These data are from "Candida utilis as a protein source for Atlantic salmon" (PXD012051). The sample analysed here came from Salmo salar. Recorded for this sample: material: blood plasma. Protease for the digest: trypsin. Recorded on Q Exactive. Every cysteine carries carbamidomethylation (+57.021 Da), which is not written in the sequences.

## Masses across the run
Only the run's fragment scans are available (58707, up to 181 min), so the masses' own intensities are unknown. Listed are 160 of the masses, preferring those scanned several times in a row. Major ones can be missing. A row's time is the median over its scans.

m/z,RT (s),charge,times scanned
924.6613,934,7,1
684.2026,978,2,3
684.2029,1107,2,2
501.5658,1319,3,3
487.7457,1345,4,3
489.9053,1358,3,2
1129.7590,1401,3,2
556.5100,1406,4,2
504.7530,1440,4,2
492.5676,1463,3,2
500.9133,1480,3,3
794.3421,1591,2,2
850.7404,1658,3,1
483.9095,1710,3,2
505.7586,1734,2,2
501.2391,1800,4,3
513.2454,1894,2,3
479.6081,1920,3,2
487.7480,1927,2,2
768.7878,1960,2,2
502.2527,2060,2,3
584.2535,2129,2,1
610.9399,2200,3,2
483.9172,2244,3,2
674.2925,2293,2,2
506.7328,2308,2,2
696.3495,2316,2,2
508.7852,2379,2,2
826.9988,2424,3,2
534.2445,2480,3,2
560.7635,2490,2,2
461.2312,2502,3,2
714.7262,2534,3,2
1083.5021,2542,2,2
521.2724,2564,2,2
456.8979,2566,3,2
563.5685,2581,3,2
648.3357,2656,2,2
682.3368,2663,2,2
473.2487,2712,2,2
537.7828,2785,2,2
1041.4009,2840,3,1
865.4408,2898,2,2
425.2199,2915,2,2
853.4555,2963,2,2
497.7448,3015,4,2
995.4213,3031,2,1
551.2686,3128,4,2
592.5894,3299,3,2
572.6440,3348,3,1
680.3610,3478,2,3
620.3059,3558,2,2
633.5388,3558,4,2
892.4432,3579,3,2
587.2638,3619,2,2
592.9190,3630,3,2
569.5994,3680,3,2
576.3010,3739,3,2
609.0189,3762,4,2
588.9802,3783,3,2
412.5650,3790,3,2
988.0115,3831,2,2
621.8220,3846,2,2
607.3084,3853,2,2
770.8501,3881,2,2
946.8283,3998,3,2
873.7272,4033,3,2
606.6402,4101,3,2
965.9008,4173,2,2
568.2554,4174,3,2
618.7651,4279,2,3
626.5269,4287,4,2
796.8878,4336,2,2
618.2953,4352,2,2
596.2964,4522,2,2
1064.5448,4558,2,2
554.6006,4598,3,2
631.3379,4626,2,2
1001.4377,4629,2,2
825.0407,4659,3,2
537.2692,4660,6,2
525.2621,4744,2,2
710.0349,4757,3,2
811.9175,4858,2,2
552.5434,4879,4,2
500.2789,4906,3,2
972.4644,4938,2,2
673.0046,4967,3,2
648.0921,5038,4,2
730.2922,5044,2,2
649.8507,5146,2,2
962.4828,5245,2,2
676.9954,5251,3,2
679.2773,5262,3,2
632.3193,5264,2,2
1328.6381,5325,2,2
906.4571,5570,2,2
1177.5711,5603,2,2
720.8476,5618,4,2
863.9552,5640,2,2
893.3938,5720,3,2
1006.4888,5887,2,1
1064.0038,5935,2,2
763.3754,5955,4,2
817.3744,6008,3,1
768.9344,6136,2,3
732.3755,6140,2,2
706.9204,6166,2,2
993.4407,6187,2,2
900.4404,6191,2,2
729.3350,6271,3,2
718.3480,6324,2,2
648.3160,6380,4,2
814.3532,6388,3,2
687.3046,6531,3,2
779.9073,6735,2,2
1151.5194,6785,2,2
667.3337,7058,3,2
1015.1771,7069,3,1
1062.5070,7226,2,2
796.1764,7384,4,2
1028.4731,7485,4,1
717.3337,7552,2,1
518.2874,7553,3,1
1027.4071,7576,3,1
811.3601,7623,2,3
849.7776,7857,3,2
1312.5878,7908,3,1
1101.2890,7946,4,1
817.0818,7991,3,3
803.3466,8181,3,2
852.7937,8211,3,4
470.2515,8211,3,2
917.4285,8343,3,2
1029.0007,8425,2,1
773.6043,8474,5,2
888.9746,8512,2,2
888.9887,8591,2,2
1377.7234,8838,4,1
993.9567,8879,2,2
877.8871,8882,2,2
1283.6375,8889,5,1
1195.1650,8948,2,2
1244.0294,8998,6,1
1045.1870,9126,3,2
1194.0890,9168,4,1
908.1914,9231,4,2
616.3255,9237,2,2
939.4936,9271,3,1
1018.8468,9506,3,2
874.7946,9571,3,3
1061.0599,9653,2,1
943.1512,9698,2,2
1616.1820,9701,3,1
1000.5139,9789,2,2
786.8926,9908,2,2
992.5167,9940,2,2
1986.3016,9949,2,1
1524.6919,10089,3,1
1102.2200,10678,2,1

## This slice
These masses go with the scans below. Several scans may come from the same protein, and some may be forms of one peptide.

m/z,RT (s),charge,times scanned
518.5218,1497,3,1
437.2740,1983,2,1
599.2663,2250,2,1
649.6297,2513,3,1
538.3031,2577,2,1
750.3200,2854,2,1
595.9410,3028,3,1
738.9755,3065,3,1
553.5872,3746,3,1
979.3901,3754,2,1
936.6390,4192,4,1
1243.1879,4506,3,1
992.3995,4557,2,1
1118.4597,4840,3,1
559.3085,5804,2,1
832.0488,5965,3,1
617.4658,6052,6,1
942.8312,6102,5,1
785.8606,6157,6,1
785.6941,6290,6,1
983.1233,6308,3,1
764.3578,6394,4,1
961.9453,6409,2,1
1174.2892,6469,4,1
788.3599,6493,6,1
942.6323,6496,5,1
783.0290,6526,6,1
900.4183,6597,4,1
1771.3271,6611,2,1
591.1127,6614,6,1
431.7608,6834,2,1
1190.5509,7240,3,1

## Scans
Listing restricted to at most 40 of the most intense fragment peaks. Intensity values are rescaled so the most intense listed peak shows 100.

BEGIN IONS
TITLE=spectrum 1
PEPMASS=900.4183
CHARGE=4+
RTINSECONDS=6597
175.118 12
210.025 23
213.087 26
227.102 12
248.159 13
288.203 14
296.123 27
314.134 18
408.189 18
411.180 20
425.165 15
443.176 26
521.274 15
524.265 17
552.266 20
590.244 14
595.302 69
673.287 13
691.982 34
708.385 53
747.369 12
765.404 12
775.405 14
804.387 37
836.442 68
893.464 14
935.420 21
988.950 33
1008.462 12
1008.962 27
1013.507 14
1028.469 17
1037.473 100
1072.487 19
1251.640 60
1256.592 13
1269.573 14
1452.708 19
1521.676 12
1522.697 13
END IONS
Possible peptides: no confident match

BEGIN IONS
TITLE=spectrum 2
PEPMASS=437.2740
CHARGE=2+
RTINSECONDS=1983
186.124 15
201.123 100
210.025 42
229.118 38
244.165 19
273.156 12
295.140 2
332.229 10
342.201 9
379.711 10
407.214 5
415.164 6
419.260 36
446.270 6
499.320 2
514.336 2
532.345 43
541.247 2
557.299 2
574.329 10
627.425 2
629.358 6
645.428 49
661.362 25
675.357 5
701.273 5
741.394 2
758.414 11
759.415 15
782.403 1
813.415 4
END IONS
Possible peptides:
1) DLLLSGKK, probability 0.99
Labelled peaks:
186.124: internal-GK
201.123: a2
229.118: b2
273.156: internal-SGK
332.229: y3
342.201: b3
419.260: y4
514.336: y5-H2O
532.345: y5
645.428: y6

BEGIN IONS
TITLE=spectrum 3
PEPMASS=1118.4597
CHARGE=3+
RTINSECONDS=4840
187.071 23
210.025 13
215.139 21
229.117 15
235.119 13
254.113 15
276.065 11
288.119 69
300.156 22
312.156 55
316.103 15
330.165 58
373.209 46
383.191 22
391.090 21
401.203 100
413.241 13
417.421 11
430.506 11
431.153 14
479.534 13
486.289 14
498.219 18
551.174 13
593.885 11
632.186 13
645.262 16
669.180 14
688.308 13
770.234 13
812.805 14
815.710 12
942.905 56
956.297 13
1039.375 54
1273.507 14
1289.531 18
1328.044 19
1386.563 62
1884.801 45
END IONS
Possible peptides:
1) LTDAIDATCDDYDPSSINPHIAHCCNQSY, probability 0.90
Labelled peaks:
187.071: internal-DA
215.139: b2
229.117: internal-ID
235.119: internal-PH
276.065: internal-CD
288.119: internal-TDA
300.156: internal-DAI
312.156: b3-H2O
330.165: b3
373.209: a4
383.191: b4-H2O
391.090: internal-CDD
401.203: b4
645.262: y10 2+
942.905: y16 2+
1039.375: y8
1289.531: y10
1386.563: y11
1884.801: y16

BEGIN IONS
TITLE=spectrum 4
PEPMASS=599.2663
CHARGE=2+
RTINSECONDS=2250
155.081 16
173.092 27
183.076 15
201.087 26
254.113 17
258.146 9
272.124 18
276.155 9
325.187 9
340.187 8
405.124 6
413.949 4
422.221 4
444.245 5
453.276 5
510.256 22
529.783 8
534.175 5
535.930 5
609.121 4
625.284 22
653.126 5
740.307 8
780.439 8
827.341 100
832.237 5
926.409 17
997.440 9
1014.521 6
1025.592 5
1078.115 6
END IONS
Possible peptides:
1) EAAVSDDSFEK, probability 0.99
Labelled peaks:
173.092: a2
183.076: b2-H2O
201.087: b2
254.113: b3-H2O
258.146: y2-H2O
272.124: b3
276.155: y2
405.124: internal-SDDS
510.256: y4
625.284: y5
740.307: y6
827.341: y7
926.409: y8
997.440: y9

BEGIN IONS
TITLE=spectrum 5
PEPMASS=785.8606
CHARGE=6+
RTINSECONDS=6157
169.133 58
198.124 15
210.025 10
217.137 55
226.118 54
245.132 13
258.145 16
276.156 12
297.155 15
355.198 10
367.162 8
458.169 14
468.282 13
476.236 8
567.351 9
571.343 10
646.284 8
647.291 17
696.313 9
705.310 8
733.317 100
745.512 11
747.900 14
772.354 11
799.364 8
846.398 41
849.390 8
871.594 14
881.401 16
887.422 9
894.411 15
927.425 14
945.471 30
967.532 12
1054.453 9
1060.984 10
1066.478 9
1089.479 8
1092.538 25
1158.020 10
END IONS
Possible peptides:
1) IMPQASFDQLHM(ox)VSETVHDVLHACCKDEQGHFVLPCAEEK selected as M+1, probability 0.65
2) IMPQASFDQ(deam)LHM(ox)VSETVHDVLHACCKDEQGHFVLPCAEEK, probability 0.05
3) IMPQ(deam)ASFDQLHM(ox)VSETVHDVLHACCKDEQGHFVLPCAEEK, probability 0.05
Labelled peaks (first sequence):
198.124: internal-PQ-CO
217.137: a2
226.118: internal-PQ
245.132: b2
258.145: y2-H2O
276.156: y2
297.155: internal-PQA
367.162: y6 2+
458.169: internal-PCAE
476.236: y4
646.284: internal-PQASFD
647.291: internal-PQASFD iso1
733.317: y6
772.354: y13 2+
846.398: y7
881.401: y22 3+
945.471: y8
1089.479: y18 2+
1092.538: y9
1158.020: y19 2+

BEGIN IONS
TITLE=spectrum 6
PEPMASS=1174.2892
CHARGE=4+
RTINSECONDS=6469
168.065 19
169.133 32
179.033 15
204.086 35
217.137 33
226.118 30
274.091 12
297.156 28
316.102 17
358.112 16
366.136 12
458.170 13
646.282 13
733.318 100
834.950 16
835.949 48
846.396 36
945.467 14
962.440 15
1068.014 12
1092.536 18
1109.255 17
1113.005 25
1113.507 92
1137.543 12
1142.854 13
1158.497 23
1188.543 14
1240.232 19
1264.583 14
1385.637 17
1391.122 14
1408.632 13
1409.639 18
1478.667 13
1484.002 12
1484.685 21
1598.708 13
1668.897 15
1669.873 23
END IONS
Possible peptides:
1) IMPQASFDQLHMVSETVHDVLHACCKDEQ(deam)GHFVLPCAEEK, probability 0.60
2) IMPQASFDQLHMVSETVHDVLHACCKDEQGHFVLPCAEEK selected as M+1, probability 0.15
Deamidation and a 13C precursor both add about 1 Da.
Labelled peaks (first sequence):
217.137: a2
297.156: internal-PQA
458.170: internal-PCAE
646.282: internal-PQASFD
733.318: y6
846.396: y7
945.467: y8
1092.536: y9
1142.854: y29 3+
1158.497: y19 2+
1188.543: y30 3+
1264.583: y21 2+
1484.002: y38 3+
1598.708: y27 2+

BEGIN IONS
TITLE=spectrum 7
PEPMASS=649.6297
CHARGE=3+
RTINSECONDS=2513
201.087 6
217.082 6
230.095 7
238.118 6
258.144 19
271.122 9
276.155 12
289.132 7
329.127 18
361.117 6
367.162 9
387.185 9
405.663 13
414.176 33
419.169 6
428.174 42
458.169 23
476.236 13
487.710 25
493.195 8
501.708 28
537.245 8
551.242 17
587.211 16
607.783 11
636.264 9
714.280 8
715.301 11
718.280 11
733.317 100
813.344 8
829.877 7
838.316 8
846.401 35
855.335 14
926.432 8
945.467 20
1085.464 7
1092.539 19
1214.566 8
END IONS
Possible peptides:
1) CKDEQGHFVLPCAEEK, probability 0.99
Labelled peaks:
201.087: internal-AE
258.144: y2-H2O
271.122: b2-H2O
276.155: y2
289.132: b2
329.127: internal-PCA
361.117: internal-CAE
367.162: y6 2+
387.185: y3-H2O
419.169: b7-H2O 2+
428.174: b7 2+
458.169: internal-PCAE
476.236: y4
493.195: b8-NH3 2+
501.708: b8 2+
551.242: b9 2+
587.211: internal-PCAEE
607.783: b10 2+
636.264: y5
715.301: y6-H2O
718.280: b6
733.317: y6
829.877: y14 2+
838.316: b7-NH3
846.401: y7
855.335: b7
945.467: y8
1092.539: y9
1214.566: b10

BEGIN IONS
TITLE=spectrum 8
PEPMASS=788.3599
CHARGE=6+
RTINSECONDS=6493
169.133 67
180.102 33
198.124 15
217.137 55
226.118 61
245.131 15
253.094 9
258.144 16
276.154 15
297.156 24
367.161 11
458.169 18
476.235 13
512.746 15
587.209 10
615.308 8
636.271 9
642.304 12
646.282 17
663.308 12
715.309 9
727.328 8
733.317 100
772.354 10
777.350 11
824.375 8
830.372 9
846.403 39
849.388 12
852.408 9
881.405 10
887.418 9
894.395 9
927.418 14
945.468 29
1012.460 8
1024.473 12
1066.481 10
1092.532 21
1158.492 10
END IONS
Relative to scan 7, the neutral mass is about 2778.25 Da heavier. Recurring here: scan 7's y2, y4, y5, y6, y6 2+, y7, y8 and y9.
Possible peptides:
1) IM(ox)PQASFDQLHM(ox)VSETVHDVLHACCKDEQGHFVLPCAEEK, probability 0.70
Labelled peaks:
258.144: y2-H2O
276.154: y2
297.156: internal-PQA
367.161: y6 2+
458.169: internal-PCAE
476.235: y4
587.209: internal-PCAEE
615.308: y10 2+
636.271: y5
646.282: internal-PQASFD
715.309: y6-H2O
733.317: y6
772.354: y13 2+
846.403: y7
881.405: y22 3+
945.468: y8
1092.532: y9

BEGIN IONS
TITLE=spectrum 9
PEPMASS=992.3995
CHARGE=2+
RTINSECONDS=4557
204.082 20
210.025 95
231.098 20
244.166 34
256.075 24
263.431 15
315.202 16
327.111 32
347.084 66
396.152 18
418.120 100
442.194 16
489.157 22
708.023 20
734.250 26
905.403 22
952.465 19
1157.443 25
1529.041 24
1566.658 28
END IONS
Possible peptides:
1) (+26)-CCAAEDQAACFTEEAPK, probability 0.40
Labelled peaks:
231.098: internal-TE
244.166: y2
315.202: y3
347.084: b2
418.120: b3
489.157: b4
1566.658: y14

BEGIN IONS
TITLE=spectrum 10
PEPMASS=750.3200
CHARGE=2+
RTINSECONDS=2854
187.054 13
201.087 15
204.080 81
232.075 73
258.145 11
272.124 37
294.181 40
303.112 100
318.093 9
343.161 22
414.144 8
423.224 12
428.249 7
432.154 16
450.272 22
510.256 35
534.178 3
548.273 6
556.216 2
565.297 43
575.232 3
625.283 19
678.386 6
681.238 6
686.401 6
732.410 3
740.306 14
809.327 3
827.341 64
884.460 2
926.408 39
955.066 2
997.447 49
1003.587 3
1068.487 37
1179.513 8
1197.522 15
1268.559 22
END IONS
Relative to scan 4, this peptide measures about 302.11 Da heavier. The peaks in common include scan 4's y4, y5, y6, y7, y8 and y9.
Possible peptides:
1) CAAEAAVSDDSFEK, probability 0.99
Labelled peaks:
201.087: internal-AE
204.080: a2
232.075: b2
258.145: y2-H2O
272.124: internal-AAE
303.112: b3
318.093: internal-SDD
343.161: internal-AAEA
414.144: b4-H2O
423.224: y3
432.154: b4
510.256: y4
556.216: b6-H2O
625.283: y5
740.306: y6
809.327: y7-H2O
827.341: y7
926.408: y8
997.447: y9
1068.487: y10
1179.513: y11-H2O
1197.522: y11
1268.559: y12

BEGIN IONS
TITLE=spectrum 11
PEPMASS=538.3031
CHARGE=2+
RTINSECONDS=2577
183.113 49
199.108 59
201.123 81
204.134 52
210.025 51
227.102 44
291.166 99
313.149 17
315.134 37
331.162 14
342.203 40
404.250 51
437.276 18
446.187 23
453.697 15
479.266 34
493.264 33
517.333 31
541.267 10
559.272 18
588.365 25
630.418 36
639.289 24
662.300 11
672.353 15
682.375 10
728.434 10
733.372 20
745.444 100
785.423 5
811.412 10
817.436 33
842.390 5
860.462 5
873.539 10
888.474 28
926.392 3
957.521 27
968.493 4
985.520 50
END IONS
Possible peptides:
1) DSKDLLLSGK, probability 0.99
Labelled peaks:
183.113: internal-LS-H2O
201.123: internal-LS
204.134: y2
291.166: y3
313.149: b3-H2O
331.162: b3
342.203: internal-DLL
404.250: y4
437.276: y8 2+
446.187: b4
517.333: y5
559.272: b5
630.418: y6
672.353: b6
745.444: y7
873.539: y8

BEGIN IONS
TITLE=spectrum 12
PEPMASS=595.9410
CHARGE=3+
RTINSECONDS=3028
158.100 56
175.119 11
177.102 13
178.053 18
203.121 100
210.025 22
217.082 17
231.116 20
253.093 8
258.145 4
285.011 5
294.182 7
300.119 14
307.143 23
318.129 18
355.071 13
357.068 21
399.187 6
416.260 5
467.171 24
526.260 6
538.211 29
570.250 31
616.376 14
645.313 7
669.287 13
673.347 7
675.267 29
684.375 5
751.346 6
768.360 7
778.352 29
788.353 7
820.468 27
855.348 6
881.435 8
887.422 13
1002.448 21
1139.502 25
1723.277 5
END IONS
Possible peptides:
1) MVSETVHDVLHACCK, probability 0.99
Labelled peaks:
203.121: a2
217.082: internal-SE
231.116: b2
253.093: internal-HD
300.119: internal-SET-H2O
307.143: y2
318.129: internal-SET
467.171: y3
538.211: y4
675.267: y5
778.352: y13 2+
788.353: y6
887.422: y7
1002.448: y8
1139.502: y9

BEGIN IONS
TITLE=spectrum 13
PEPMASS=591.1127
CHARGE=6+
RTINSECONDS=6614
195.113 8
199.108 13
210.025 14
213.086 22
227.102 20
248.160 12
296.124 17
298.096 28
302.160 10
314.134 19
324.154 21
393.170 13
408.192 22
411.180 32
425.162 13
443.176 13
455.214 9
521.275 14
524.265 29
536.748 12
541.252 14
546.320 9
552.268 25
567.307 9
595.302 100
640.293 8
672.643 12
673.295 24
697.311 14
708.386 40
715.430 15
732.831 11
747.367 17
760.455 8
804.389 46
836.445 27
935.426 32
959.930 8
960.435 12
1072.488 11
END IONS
Possible peptides:
1) HCILAIQPDTEFTPPELDASSFHMGPELCTK, probability 0.99
Labelled peaks:
195.113: internal-PP
199.108: internal-TP
213.086: internal-PD
227.102: internal-PE
248.160: y2
296.124: internal-PDT-H2O
298.096: b2
314.134: internal-PDT
324.154: internal-PPE
393.170: b3-H2O
408.192: y3
411.180: b3
443.176: internal-PDTE
455.214: internal-PELD
521.275: y4
524.265: b4
536.748: y9 2+
552.268: internal-PPELD
567.307: a5
595.302: b5
640.293: y17 3+
672.643: y18 3+
697.311: y12 2+
708.386: b6
732.831: y13 2+
747.367: y6
804.389: y7
836.445: b7
935.426: y8
959.930: y17 2+
960.435: y17 2+ iso1
1072.488: y9

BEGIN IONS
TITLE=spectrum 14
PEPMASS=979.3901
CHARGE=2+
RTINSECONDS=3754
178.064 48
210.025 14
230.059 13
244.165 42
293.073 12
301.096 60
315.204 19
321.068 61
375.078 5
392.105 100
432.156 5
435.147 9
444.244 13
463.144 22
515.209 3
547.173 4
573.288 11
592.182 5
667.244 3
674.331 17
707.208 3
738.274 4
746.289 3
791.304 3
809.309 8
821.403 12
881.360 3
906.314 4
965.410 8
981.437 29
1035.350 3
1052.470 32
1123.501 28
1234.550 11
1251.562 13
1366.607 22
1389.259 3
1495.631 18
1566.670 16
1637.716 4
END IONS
Possible peptides:
1) CCAAEDQAACFTEEAPK, probability 0.99
Labelled peaks:
244.165: y2
293.073: a2
315.204: y3
321.068: b2
392.105: b3
432.156: internal-CAAE
435.147: a4
444.244: y4
463.144: b4
573.288: y5
592.182: b5
674.331: y6
707.208: b6
821.403: y7
906.314: b8
981.437: y8
1052.470: y9
1123.501: y10
1234.550: y11-NH3
1251.562: y11
1366.607: y12
1495.631: y13
1566.670: y14
1637.716: y15

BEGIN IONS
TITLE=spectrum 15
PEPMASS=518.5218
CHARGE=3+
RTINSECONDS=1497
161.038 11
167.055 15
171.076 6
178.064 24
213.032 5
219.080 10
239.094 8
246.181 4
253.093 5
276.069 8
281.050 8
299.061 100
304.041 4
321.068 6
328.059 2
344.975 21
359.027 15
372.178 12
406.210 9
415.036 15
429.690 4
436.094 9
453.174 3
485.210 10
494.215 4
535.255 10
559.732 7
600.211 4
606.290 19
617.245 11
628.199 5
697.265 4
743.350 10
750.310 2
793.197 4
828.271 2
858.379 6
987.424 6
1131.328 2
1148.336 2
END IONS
Possible peptides:
1) CCDMEDHAECVK, probability 0.99
Labelled peaks:
246.181: y2
321.068: b2
372.178: y6 2+
406.210: y3
429.690: y7 2+
436.094: b3
453.174: internal-EDHA
485.210: y8-H2O 2+
494.215: y8 2+
535.255: y4
559.732: y9 2+
606.290: y5
617.245: y10 2+
697.265: y11 2+
743.350: y6
793.197: b6-H2O
858.379: y7
987.424: y8
1148.336: b9

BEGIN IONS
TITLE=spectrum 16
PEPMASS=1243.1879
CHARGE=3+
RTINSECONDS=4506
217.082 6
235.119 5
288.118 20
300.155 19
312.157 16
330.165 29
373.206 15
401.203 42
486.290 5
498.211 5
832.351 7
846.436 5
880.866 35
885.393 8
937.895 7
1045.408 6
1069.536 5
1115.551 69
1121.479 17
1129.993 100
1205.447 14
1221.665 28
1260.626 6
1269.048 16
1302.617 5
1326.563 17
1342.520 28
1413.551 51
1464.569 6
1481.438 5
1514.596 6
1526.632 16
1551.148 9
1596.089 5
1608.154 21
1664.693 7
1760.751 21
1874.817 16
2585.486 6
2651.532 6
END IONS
Compared with scan 3, the neutral mass is about 374.18 Da heavier. Shared peaks include scan 3's b3 and b4. Shifted by that mass, divided by the ion's charge: scan 3's y8 to 1413.551 (y11 here), y10 2+ to 832.351 (y13 2+ here), y11 to 1760.751 (y14 here), y16 2+ to 1129.993 (y19 2+ here).
Possible peptides:
1) LTDAIDATCDDYDPSSINPHIAHCCNQSYSMR, probability 0.90
Labelled peaks:
217.082: internal-TD
235.119: internal-PH
288.118: internal-TDA
300.155: internal-DAI
312.157: b3-H2O
330.165: b3
373.206: a4
401.203: b4
832.351: y13 2+
880.866: y14 2+
885.393: y7
937.895: y15 2+
1045.408: y8
1121.479: y19-NH3 2+
1129.993: y19 2+
1205.447: y9
1269.048: y21 2+
1326.563: y22 2+
1342.520: y10
1413.551: y11
1514.596: y25 2+
1526.632: y12
1760.751: y14
1874.817: y15

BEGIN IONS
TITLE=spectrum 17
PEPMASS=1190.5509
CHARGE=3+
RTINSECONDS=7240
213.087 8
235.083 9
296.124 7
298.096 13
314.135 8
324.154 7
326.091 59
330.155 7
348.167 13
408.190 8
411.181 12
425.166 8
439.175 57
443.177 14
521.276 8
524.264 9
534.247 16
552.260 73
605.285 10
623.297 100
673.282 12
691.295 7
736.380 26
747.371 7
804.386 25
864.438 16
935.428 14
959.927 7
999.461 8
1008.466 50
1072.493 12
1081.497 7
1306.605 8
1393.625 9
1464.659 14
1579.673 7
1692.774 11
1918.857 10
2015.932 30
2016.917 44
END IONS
Against scan 13, the neutral mass is about 28.00 Da heavier. Shared peaks include that scan's y3, y4, y6, y7, y8, y9 and y17 2+. Shifted by that mass: scan 13's b2 to 326.091, b3 to 439.175, b4 to 552.260, b5 to 623.297, b6 to 736.380.
Possible peptides:
1) (fo)-HCILAIQPDTEFTPPELDASSFHMGPELCTK, probability 0.90
Labelled peaks:
213.087: internal-PD
296.124: internal-PDT-H2O
298.096: a2
314.135: internal-PDT
324.154: internal-PPE
326.091: b2
408.190: y3
411.181: a3
439.175: b3
443.177: internal-PDTE
521.276: y4
524.264: a4
534.247: b4-H2O
552.260: b4
605.285: b5-H2O
623.297: b5
691.295: internal-PDTEFT
736.380: b6
747.371: y6
804.386: y7
864.438: b7
935.428: y8
959.927: y17 2+
999.461: y18-H2O 2+
1008.466: y18 2+
1072.493: y9
1306.605: b11
1393.625: y12
1464.659: y13
1579.673: y14
1692.774: y15
1918.857: y17
2015.932: y18

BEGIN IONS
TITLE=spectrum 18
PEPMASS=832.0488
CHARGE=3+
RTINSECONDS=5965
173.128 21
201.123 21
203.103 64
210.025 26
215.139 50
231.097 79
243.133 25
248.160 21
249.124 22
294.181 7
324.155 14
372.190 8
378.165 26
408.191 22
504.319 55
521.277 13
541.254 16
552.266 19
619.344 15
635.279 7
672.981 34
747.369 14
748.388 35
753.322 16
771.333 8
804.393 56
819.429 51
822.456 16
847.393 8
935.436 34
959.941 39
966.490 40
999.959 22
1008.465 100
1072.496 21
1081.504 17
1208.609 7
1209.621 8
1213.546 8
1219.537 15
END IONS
Compared with scan 13, the neutral mass is about 1047.51 Da lighter. Shared peaks include scan 13's y2, y3, y4, y6, y7, y8, y9 and y17 2+.
Possible peptides:
1) TEFTPPELDASSFHMGPELCTK, probability 0.99
Labelled peaks:
203.103: a2
215.139: internal-EL-CO
231.097: b2
243.133: internal-EL
248.160: y2
249.124: internal-FT
324.155: internal-PPE
378.165: b3
408.191: y3
521.277: y4
552.266: internal-PPELD
747.369: y6
804.393: y7
935.436: y8
959.941: y17 2+
999.959: y18-NH3 2+
1008.465: y18 2+
1072.496: y9

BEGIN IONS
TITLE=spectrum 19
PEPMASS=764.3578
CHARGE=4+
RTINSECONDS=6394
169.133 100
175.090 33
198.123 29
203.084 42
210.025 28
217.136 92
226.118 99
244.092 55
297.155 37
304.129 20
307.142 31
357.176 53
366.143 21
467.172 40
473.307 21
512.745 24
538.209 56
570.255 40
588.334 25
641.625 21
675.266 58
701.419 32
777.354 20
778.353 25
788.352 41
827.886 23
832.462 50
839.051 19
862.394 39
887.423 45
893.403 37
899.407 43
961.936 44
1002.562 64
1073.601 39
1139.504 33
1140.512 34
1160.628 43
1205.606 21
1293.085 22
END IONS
Possible peptides:
1) IMPQASFDQLHMVSETVHDVLHACCK selected as M+1, probability 0.70
2) IMPQASFDQ(deam)LHMVSETVHDVLHACCK, probability 0.15
Deamidation and a 13C precursor both add about 1 Da.
Labelled peaks (first sequence):
217.136: a2
297.155: internal-PQA
307.142: y2
357.176: internal-DQL
467.172: y3
538.209: y4
570.255: y9 2+
641.625: y16 3+
675.266: y5
778.353: y13 2+
788.352: y6
827.886: y14 2+
887.423: y7
893.403: y15 2+
899.407: b16-H2O 2+
961.936: y16 2+
1139.504: y9
1140.512: y9 iso1

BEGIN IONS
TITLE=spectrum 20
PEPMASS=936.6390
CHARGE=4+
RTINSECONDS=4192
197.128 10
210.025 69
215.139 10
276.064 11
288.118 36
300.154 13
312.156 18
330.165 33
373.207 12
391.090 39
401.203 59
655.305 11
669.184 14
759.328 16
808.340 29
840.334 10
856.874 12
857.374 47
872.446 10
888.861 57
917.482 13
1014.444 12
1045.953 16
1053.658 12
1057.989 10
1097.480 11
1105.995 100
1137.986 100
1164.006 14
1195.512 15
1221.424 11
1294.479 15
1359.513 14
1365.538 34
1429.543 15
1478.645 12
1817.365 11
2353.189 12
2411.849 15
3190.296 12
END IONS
Compared with scan 16, this peptide measures about 15.99 Da heavier. The peaks in common include that scan's b3 and b4. Moved by the same mass, divided by the ion's charge: scan 16's y9 to 1221.424, y11 to 1429.543, y13 2+ to 840.334, y14 2+ to 888.861, y19 2+ to 1137.986.
Possible peptides:
1) LTDAIDATCDDYDPSSINPHIAHCCNQSYSM(ox)R, probability 0.90
Labelled peaks:
197.128: b2-H2O
215.139: b2
288.118: internal-TDA
300.154: internal-DAI
312.156: b3-H2O
330.165: b3
373.207: a4
391.090: internal-CDD
401.203: b4
808.340: y13-CH4SO 2+
840.334: y13 2+
856.874: y14-CH4SO 2+
888.861: y14 2+
1045.953: y17 2+
1105.995: y19-CH4SO 2+
1137.986: y19 2+
1195.512: y20 2+
1221.424: y9
1365.538: y11-CH4SO
1429.543: y11

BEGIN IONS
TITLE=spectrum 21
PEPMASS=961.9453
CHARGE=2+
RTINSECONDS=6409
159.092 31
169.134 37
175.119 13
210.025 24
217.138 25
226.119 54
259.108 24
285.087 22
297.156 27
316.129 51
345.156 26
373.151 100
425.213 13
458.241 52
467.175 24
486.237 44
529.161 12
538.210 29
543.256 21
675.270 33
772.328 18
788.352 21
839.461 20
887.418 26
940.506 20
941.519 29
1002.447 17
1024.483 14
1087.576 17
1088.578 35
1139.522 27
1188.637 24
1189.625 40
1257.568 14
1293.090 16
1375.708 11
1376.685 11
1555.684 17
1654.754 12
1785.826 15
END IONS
Against scan 12, the neutral mass is about 137.07 Da heavier. Recurring here: that scan's y3, y4, y5, y6, y7, y8 and y9.
Possible peptides:
1) HMVSETVHDVLHACCK, probability 0.90
Labelled peaks:
467.175: y3
529.161: internal-HACC
538.210: y4
675.270: y5
788.352: y6
887.418: y7
1002.447: y8
1139.522: y9
1555.684: y13
1654.754: y14
1785.826: y15

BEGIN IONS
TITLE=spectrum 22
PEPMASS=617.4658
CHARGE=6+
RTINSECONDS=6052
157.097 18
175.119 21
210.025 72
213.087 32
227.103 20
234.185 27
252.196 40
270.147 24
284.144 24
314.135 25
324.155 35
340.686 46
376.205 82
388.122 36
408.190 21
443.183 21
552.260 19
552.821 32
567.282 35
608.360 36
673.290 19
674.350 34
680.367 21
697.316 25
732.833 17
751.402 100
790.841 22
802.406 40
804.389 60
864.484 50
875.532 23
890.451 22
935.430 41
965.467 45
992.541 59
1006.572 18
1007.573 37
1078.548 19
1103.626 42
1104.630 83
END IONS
Possible peptides:
1) RHCILAIQPDTEFTPPELDASSFHMGPELCTK selected as M+2, probability 0.90
Labelled peaks:
213.087: internal-PD
227.103: internal-PE
284.144: b4 2+
314.135: internal-PDT
324.155: internal-PPE
340.686: b5 2+
376.205: b6 2+
408.190: y3
567.282: b4
680.367: b5
697.316: y12 2+
732.833: y13 2+
751.402: b6
804.389: y7
864.484: b7
890.451: b15 2+
935.430: y8
965.467: b25 3+
992.541: b8

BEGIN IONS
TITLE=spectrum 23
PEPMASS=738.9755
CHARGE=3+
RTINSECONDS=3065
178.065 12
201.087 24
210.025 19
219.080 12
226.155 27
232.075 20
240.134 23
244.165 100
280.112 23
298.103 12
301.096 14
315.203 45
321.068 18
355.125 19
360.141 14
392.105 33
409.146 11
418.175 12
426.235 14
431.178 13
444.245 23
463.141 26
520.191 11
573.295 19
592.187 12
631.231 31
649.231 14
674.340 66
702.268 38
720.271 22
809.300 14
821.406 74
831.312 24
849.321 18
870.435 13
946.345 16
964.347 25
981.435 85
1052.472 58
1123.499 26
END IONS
Against scan 14, this peptide measures about 257.14 Da heavier. The peaks in common include scan 14's y2, y3, y4, y6, y7, y8, y9 and y10. Moved by the same mass: that scan's b5 to 849.321 (b7 here), b6 to 964.347 (b8 here).
Possible peptides:
1) EKCCAAEDQAACFTEEAPK, probability 0.99
Labelled peaks:
201.087: internal-AE
226.155: y2-H2O
232.075: internal-CA
240.134: b2-H2O
244.165: y2
315.203: y3
321.068: internal-CC
360.141: internal-TEE
392.105: internal-CCA
418.175: b3
426.235: y4-H2O
431.178: internal-TEEA
444.245: y4
463.141: internal-CCAA
631.231: b5-H2O
674.340: y6
702.268: b6-H2O
821.406: y7
831.312: b7-H2O
849.321: b7
946.345: b8-H2O
964.347: b8
981.435: y8
1052.472: y9
1123.499: y10

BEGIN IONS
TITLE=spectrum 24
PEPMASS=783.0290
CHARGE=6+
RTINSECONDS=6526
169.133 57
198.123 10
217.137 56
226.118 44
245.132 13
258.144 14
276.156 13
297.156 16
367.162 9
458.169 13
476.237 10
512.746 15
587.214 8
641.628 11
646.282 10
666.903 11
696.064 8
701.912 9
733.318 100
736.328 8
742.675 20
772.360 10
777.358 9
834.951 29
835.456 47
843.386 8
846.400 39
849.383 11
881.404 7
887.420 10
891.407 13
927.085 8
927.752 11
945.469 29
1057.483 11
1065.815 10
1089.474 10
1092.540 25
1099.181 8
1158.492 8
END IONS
Compared with scan 7, this peptide measures about 2746.26 Da heavier. Recurring here: that scan's y2, y4, y6, y6 2+, y7, y8 and y9.
Possible peptides:
1) IMPQASFDQLHMVSETVHDVLHACCKDEQGHFVLPCAEEK, probability 0.90
Labelled peaks:
198.123: internal-PQ-CO
217.137: a2
226.118: internal-PQ
245.132: b2
258.144: y2-H2O
276.156: y2
297.156: internal-PQA
367.162: y6 2+
458.169: internal-PCAE
476.237: y4
587.214: internal-PCAEE
646.282: internal-PQASFD
733.318: y6
772.360: y13 2+
846.400: y7
849.383: b15-NH3 2+
881.404: y22 3+
927.085: y23 3+
945.469: y8
1065.815: y27 3+
1089.474: y18 2+
1092.540: y9

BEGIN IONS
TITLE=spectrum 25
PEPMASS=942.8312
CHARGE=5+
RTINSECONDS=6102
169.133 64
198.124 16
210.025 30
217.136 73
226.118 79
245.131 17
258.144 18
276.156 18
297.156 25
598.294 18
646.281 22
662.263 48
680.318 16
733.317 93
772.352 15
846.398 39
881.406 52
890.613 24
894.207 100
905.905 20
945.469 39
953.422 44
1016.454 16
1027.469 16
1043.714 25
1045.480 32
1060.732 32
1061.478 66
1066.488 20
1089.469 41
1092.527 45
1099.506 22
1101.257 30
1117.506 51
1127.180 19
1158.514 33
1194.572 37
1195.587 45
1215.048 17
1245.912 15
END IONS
Possible peptides:
1) IMPQASFDQLHM(ox)VSETVHDVLHACCKDEQGHFVLPCAEEK selected as M+1, probability 0.45
Labelled peaks:
217.136: a2
245.131: b2
258.144: y2-H2O
276.156: y2
297.156: internal-PQA
646.281: internal-PQASFD
733.317: y6
772.352: y13 2+
846.398: y7
881.406: y22 3+
945.469: y8
1089.469: y18 2+
1092.527: y9

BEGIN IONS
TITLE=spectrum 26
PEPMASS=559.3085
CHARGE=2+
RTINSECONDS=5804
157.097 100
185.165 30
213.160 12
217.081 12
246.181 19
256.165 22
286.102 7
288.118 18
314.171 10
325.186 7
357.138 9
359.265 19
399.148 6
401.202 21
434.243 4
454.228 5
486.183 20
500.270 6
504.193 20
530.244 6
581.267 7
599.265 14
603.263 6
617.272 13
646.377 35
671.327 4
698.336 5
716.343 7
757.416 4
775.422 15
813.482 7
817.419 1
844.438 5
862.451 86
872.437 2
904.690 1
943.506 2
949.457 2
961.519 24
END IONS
Possible peptides:
1) (carb)-LVSESAELVK, probability 0.85
Labelled peaks:
157.097: b1
185.165: internal-LV-CO
213.160: internal-LV
217.081: internal-SE
246.181: y2
256.165: b2
288.118: internal-ESA
314.171: internal-AEL
325.186: b3-H2O
359.265: y3
401.202: internal-SAEL
454.228: b4-H2O
646.377: y6
757.416: y7-H2O
775.422: y7
844.438: y8-H2O
862.451: y8
872.437: b8
943.506: y9-H2O
961.519: y9

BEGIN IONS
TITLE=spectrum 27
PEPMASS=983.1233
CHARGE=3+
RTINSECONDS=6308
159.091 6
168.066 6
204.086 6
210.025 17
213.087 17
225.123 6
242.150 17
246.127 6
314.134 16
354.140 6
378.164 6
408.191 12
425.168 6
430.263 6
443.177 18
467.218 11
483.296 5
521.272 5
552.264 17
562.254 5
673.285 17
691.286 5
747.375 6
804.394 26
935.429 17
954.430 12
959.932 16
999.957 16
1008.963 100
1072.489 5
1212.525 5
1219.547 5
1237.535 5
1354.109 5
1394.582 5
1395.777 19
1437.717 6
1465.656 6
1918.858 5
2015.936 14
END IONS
Compared with scan 18, this peptide measures about 453.22 Da heavier. Recurring here: scan 18's y3, y4, y6, y7, y8, y9 and y17 2+.
Possible peptides:
1) IQPDTEFTPPELDASSFHMGPELCTK, probability 0.90
Labelled peaks:
225.123: b2-NH3
242.150: b2
314.134: internal-PDT
378.164: internal-TEF
408.191: y3
443.177: internal-PDTE
521.272: y4
552.264: internal-PPELD
747.375: y6
804.394: y7
935.429: y8
959.932: y17 2+
999.957: y18-NH3 2+
1072.489: y9
1219.547: y10
1465.656: b13-H2O
1918.858: y17
2015.936: y18

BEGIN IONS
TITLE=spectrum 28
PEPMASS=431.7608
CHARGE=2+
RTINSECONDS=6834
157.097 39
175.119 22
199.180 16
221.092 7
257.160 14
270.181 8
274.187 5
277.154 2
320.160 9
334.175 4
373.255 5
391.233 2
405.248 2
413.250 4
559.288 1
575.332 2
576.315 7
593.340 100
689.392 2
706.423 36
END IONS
Possible peptides:
1) (carb)-LLYGVVR, probability 0.90
Labelled peaks:
157.097: b1
175.119: y1
221.092: internal-YG
257.160: y2-NH3
270.181: b2
274.187: y2
277.154: internal-LY
320.160: internal-YGV
334.175: internal-LYG
373.255: y3
405.248: a3
413.250: y4-NH3
576.315: y5-NH3
593.340: y5
689.392: y6-NH3
706.423: y6

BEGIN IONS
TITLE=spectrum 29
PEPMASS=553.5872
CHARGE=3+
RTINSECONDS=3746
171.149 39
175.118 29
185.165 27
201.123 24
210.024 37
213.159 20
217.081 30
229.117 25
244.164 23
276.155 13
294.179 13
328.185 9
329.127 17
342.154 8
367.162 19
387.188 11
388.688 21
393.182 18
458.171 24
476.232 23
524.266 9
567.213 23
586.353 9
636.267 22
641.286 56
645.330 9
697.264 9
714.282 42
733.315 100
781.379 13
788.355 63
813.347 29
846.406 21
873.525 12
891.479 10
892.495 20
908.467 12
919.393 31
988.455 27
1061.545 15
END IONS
Compared with scan 7, the neutral mass is about 288.13 Da lighter. Shared peaks include that scan's y2, y4, y5, y6, y6 2+ and y7. Shifted by that mass: scan 7's b7 to 567.213 (b5 here).
Possible peptides:
1) DEQGHFVLPCAEEK, probability 0.99
Labelled peaks:
217.081: a2
276.155: y2
329.127: internal-PCA
342.154: internal-GHF
367.162: y6 2+
387.188: y3-H2O
458.171: internal-PCAE
476.232: y4
567.213: b5
636.267: y5
697.264: b6-NH3
714.282: b6
733.315: y6
813.347: b7
846.406: y7

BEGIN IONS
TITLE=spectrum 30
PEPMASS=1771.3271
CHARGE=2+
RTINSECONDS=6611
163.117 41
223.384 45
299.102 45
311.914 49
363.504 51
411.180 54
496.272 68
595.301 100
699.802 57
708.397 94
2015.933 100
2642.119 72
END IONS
Same neutral mass as scan 13, in a different charge state and at about the same time. Shared peaks include that scan's b3, b5 and b6.
Possible peptides:
1) HCILAIQPDTEFTPPELDASSFHMGPELCTK, probability 0.60
Labelled peaks:
411.180: b3
595.301: b5
708.397: b6
2015.933: y18

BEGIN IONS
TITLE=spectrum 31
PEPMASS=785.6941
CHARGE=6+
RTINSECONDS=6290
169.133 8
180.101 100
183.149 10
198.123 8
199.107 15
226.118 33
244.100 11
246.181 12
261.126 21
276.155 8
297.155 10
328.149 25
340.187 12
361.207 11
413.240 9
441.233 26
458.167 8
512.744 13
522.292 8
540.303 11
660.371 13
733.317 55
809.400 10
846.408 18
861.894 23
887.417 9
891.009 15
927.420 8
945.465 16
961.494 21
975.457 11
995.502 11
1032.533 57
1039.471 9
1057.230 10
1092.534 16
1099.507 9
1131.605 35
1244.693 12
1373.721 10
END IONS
Compared with scan 24, the neutral mass is about 15.99 Da heavier. The peaks in common include that scan's y2, y6, y7, y8 and y9. Shifted by that mass: scan 24's b2 to 261.126.
Possible peptides:
1) IM(ox)PQASFDQLHMVSETVHDVLHACCKDEQGHFVLPCAEEK, probability 0.60
Labelled peaks:
261.126: b2
276.155: y2
733.317: y6
846.408: y7
945.465: y8
1092.534: y9

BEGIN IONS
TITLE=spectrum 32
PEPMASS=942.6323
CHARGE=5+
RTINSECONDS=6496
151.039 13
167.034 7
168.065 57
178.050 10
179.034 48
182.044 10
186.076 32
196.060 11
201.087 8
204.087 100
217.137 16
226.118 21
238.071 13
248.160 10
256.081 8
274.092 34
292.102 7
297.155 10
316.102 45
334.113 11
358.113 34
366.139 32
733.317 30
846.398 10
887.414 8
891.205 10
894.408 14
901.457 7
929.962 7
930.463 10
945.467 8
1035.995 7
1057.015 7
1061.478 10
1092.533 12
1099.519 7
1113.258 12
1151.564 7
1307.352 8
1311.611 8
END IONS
Possible peptides:
1) IMPQASFDQLHM(ox)VSETVHDVLHACCKDEQGHFVLPCAEEK, probability 0.35
2) IM(ox)PQASFDQLHMVSETVHDVLHACCKDEQGHFVLPCAEEK, probability 0.20
The site of the modification is ambiguous.
Labelled peaks (first sequence):
217.137: a2
733.317: y6
846.398: y7
945.467: y8
1092.533: y9

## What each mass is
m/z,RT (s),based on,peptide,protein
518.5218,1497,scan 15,CCDMEDHAECVK,alb1 (or a close relative)
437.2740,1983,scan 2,DLLLSGKK,alb1 (or a close relative)
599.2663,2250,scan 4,EAAVSDDSFEK,alb1
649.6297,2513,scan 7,CKDEQGHFVLPCAEEK,alb1
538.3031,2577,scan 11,DSKDLLLSGK,alb1 (or a close relative)
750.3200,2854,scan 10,CAAEAAVSDDSFEK,alb1
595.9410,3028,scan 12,MVSETVHDVLHACCK,alb1 (or a close relative)
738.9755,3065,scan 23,EKCCAAEDQAACFTEEAPK,alb1
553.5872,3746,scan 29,DEQGHFVLPCAEEK,alb1
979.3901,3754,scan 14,CCAAEDQAACFTEEAPK,alb1 (or a close relative)
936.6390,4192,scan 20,LTDAIDATCDDYDPSSINPHIAHCCNQSYSM(ox)R,alb1 (or a close relative)
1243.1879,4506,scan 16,LTDAIDATCDDYDPSSINPHIAHCCNQSYSMR,alb1 (or a close relative)
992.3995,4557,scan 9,(+26)-CCAAEDQAACFTEEAPK (only a guess),"alb1 (or a close relative), if the peptide is right"
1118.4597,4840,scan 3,LTDAIDATCDDYDPSSINPHIAHCCNQSY,alb1 (or a close relative)
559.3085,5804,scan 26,(carb)-LVSESAELVK,alb1 (or a close relative)
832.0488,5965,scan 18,TEFTPPELDASSFHMGPELCTK,alb1 (or a close relative)
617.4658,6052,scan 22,RHCILAIQPDTEFTPPELDASSFHMGPELCTK selected as M+2,alb1 (or a close relative)
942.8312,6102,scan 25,IMPQASFDQLHM(ox)VSETVHDVLHACCKDEQGHFVLPCAEEK selected as M+1 (only a guess),"alb1, if the peptide is right"
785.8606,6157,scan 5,IMPQASFDQLHM(ox)VSETVHDVLHACCKDEQGHFVLPCAEEK selected as M+1 (uncertain),"alb1, if the peptide is right"
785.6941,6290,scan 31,IM(ox)PQASFDQLHMVSETVHDVLHACCKDEQGHFVLPCAEEK (uncertain),"alb1, if the peptide is right"
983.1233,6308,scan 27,IQPDTEFTPPELDASSFHMGPELCTK,alb1 (or a close relative)
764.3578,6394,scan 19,IMPQASFDQLHMVSETVHDVLHACCK selected as M+1 (uncertain),alb1 (or a close relative)
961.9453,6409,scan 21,HMVSETVHDVLHACCK,alb1 (or a close relative)
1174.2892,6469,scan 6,IMPQASFDQLHMVSETVHDVLHACCKDEQ(deam)GHFVLPCAEEK (uncertain),"alb1, if the peptide is right"
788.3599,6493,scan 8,IM(ox)PQASFDQLHM(ox)VSETVHDVLHACCKDEQGHFVLPCAEEK (uncertain),"alb1, if the peptide is right"
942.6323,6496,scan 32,IMPQASFDQLHM(ox)VSETVHDVLHACCKDEQGHFVLPCAEEK (only a guess),"alb1, if the peptide is right"
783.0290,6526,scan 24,IMPQASFDQLHMVSETVHDVLHACCKDEQGHFVLPCAEEK,alb1
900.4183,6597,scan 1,unknown,-
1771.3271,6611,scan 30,HCILAIQPDTEFTPPELDASSFHMGPELCTK (uncertain),"alb1 (or a close relative), if the peptide is right"
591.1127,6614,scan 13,HCILAIQPDTEFTPPELDASSFHMGPELCTK,alb1 (or a close relative)
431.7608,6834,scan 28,(carb)-LLYGVVR,alb1 (or a close relative)
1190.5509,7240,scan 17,(fo)-HCILAIQPDTEFTPPELDASSFHMGPELCTK,alb1 (or a close relative)

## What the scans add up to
- Scans 2, 3, 4, 7, 10, 11, 12, 13, 14, 15, 16, 17, 18, 19, 20, 21, 22, 23, 24, 26, 27, 28 and 29: 21 peptides of Albumin 1 (alb1, P21848). These scans cover residues 380-391, 414-427, 436-557 and 579-607 of its 608 residues. 15 of the peptides could also come from a close relative. Scans 5, 6, 8, 9, 25, 30, 31 and 32 may belong here too.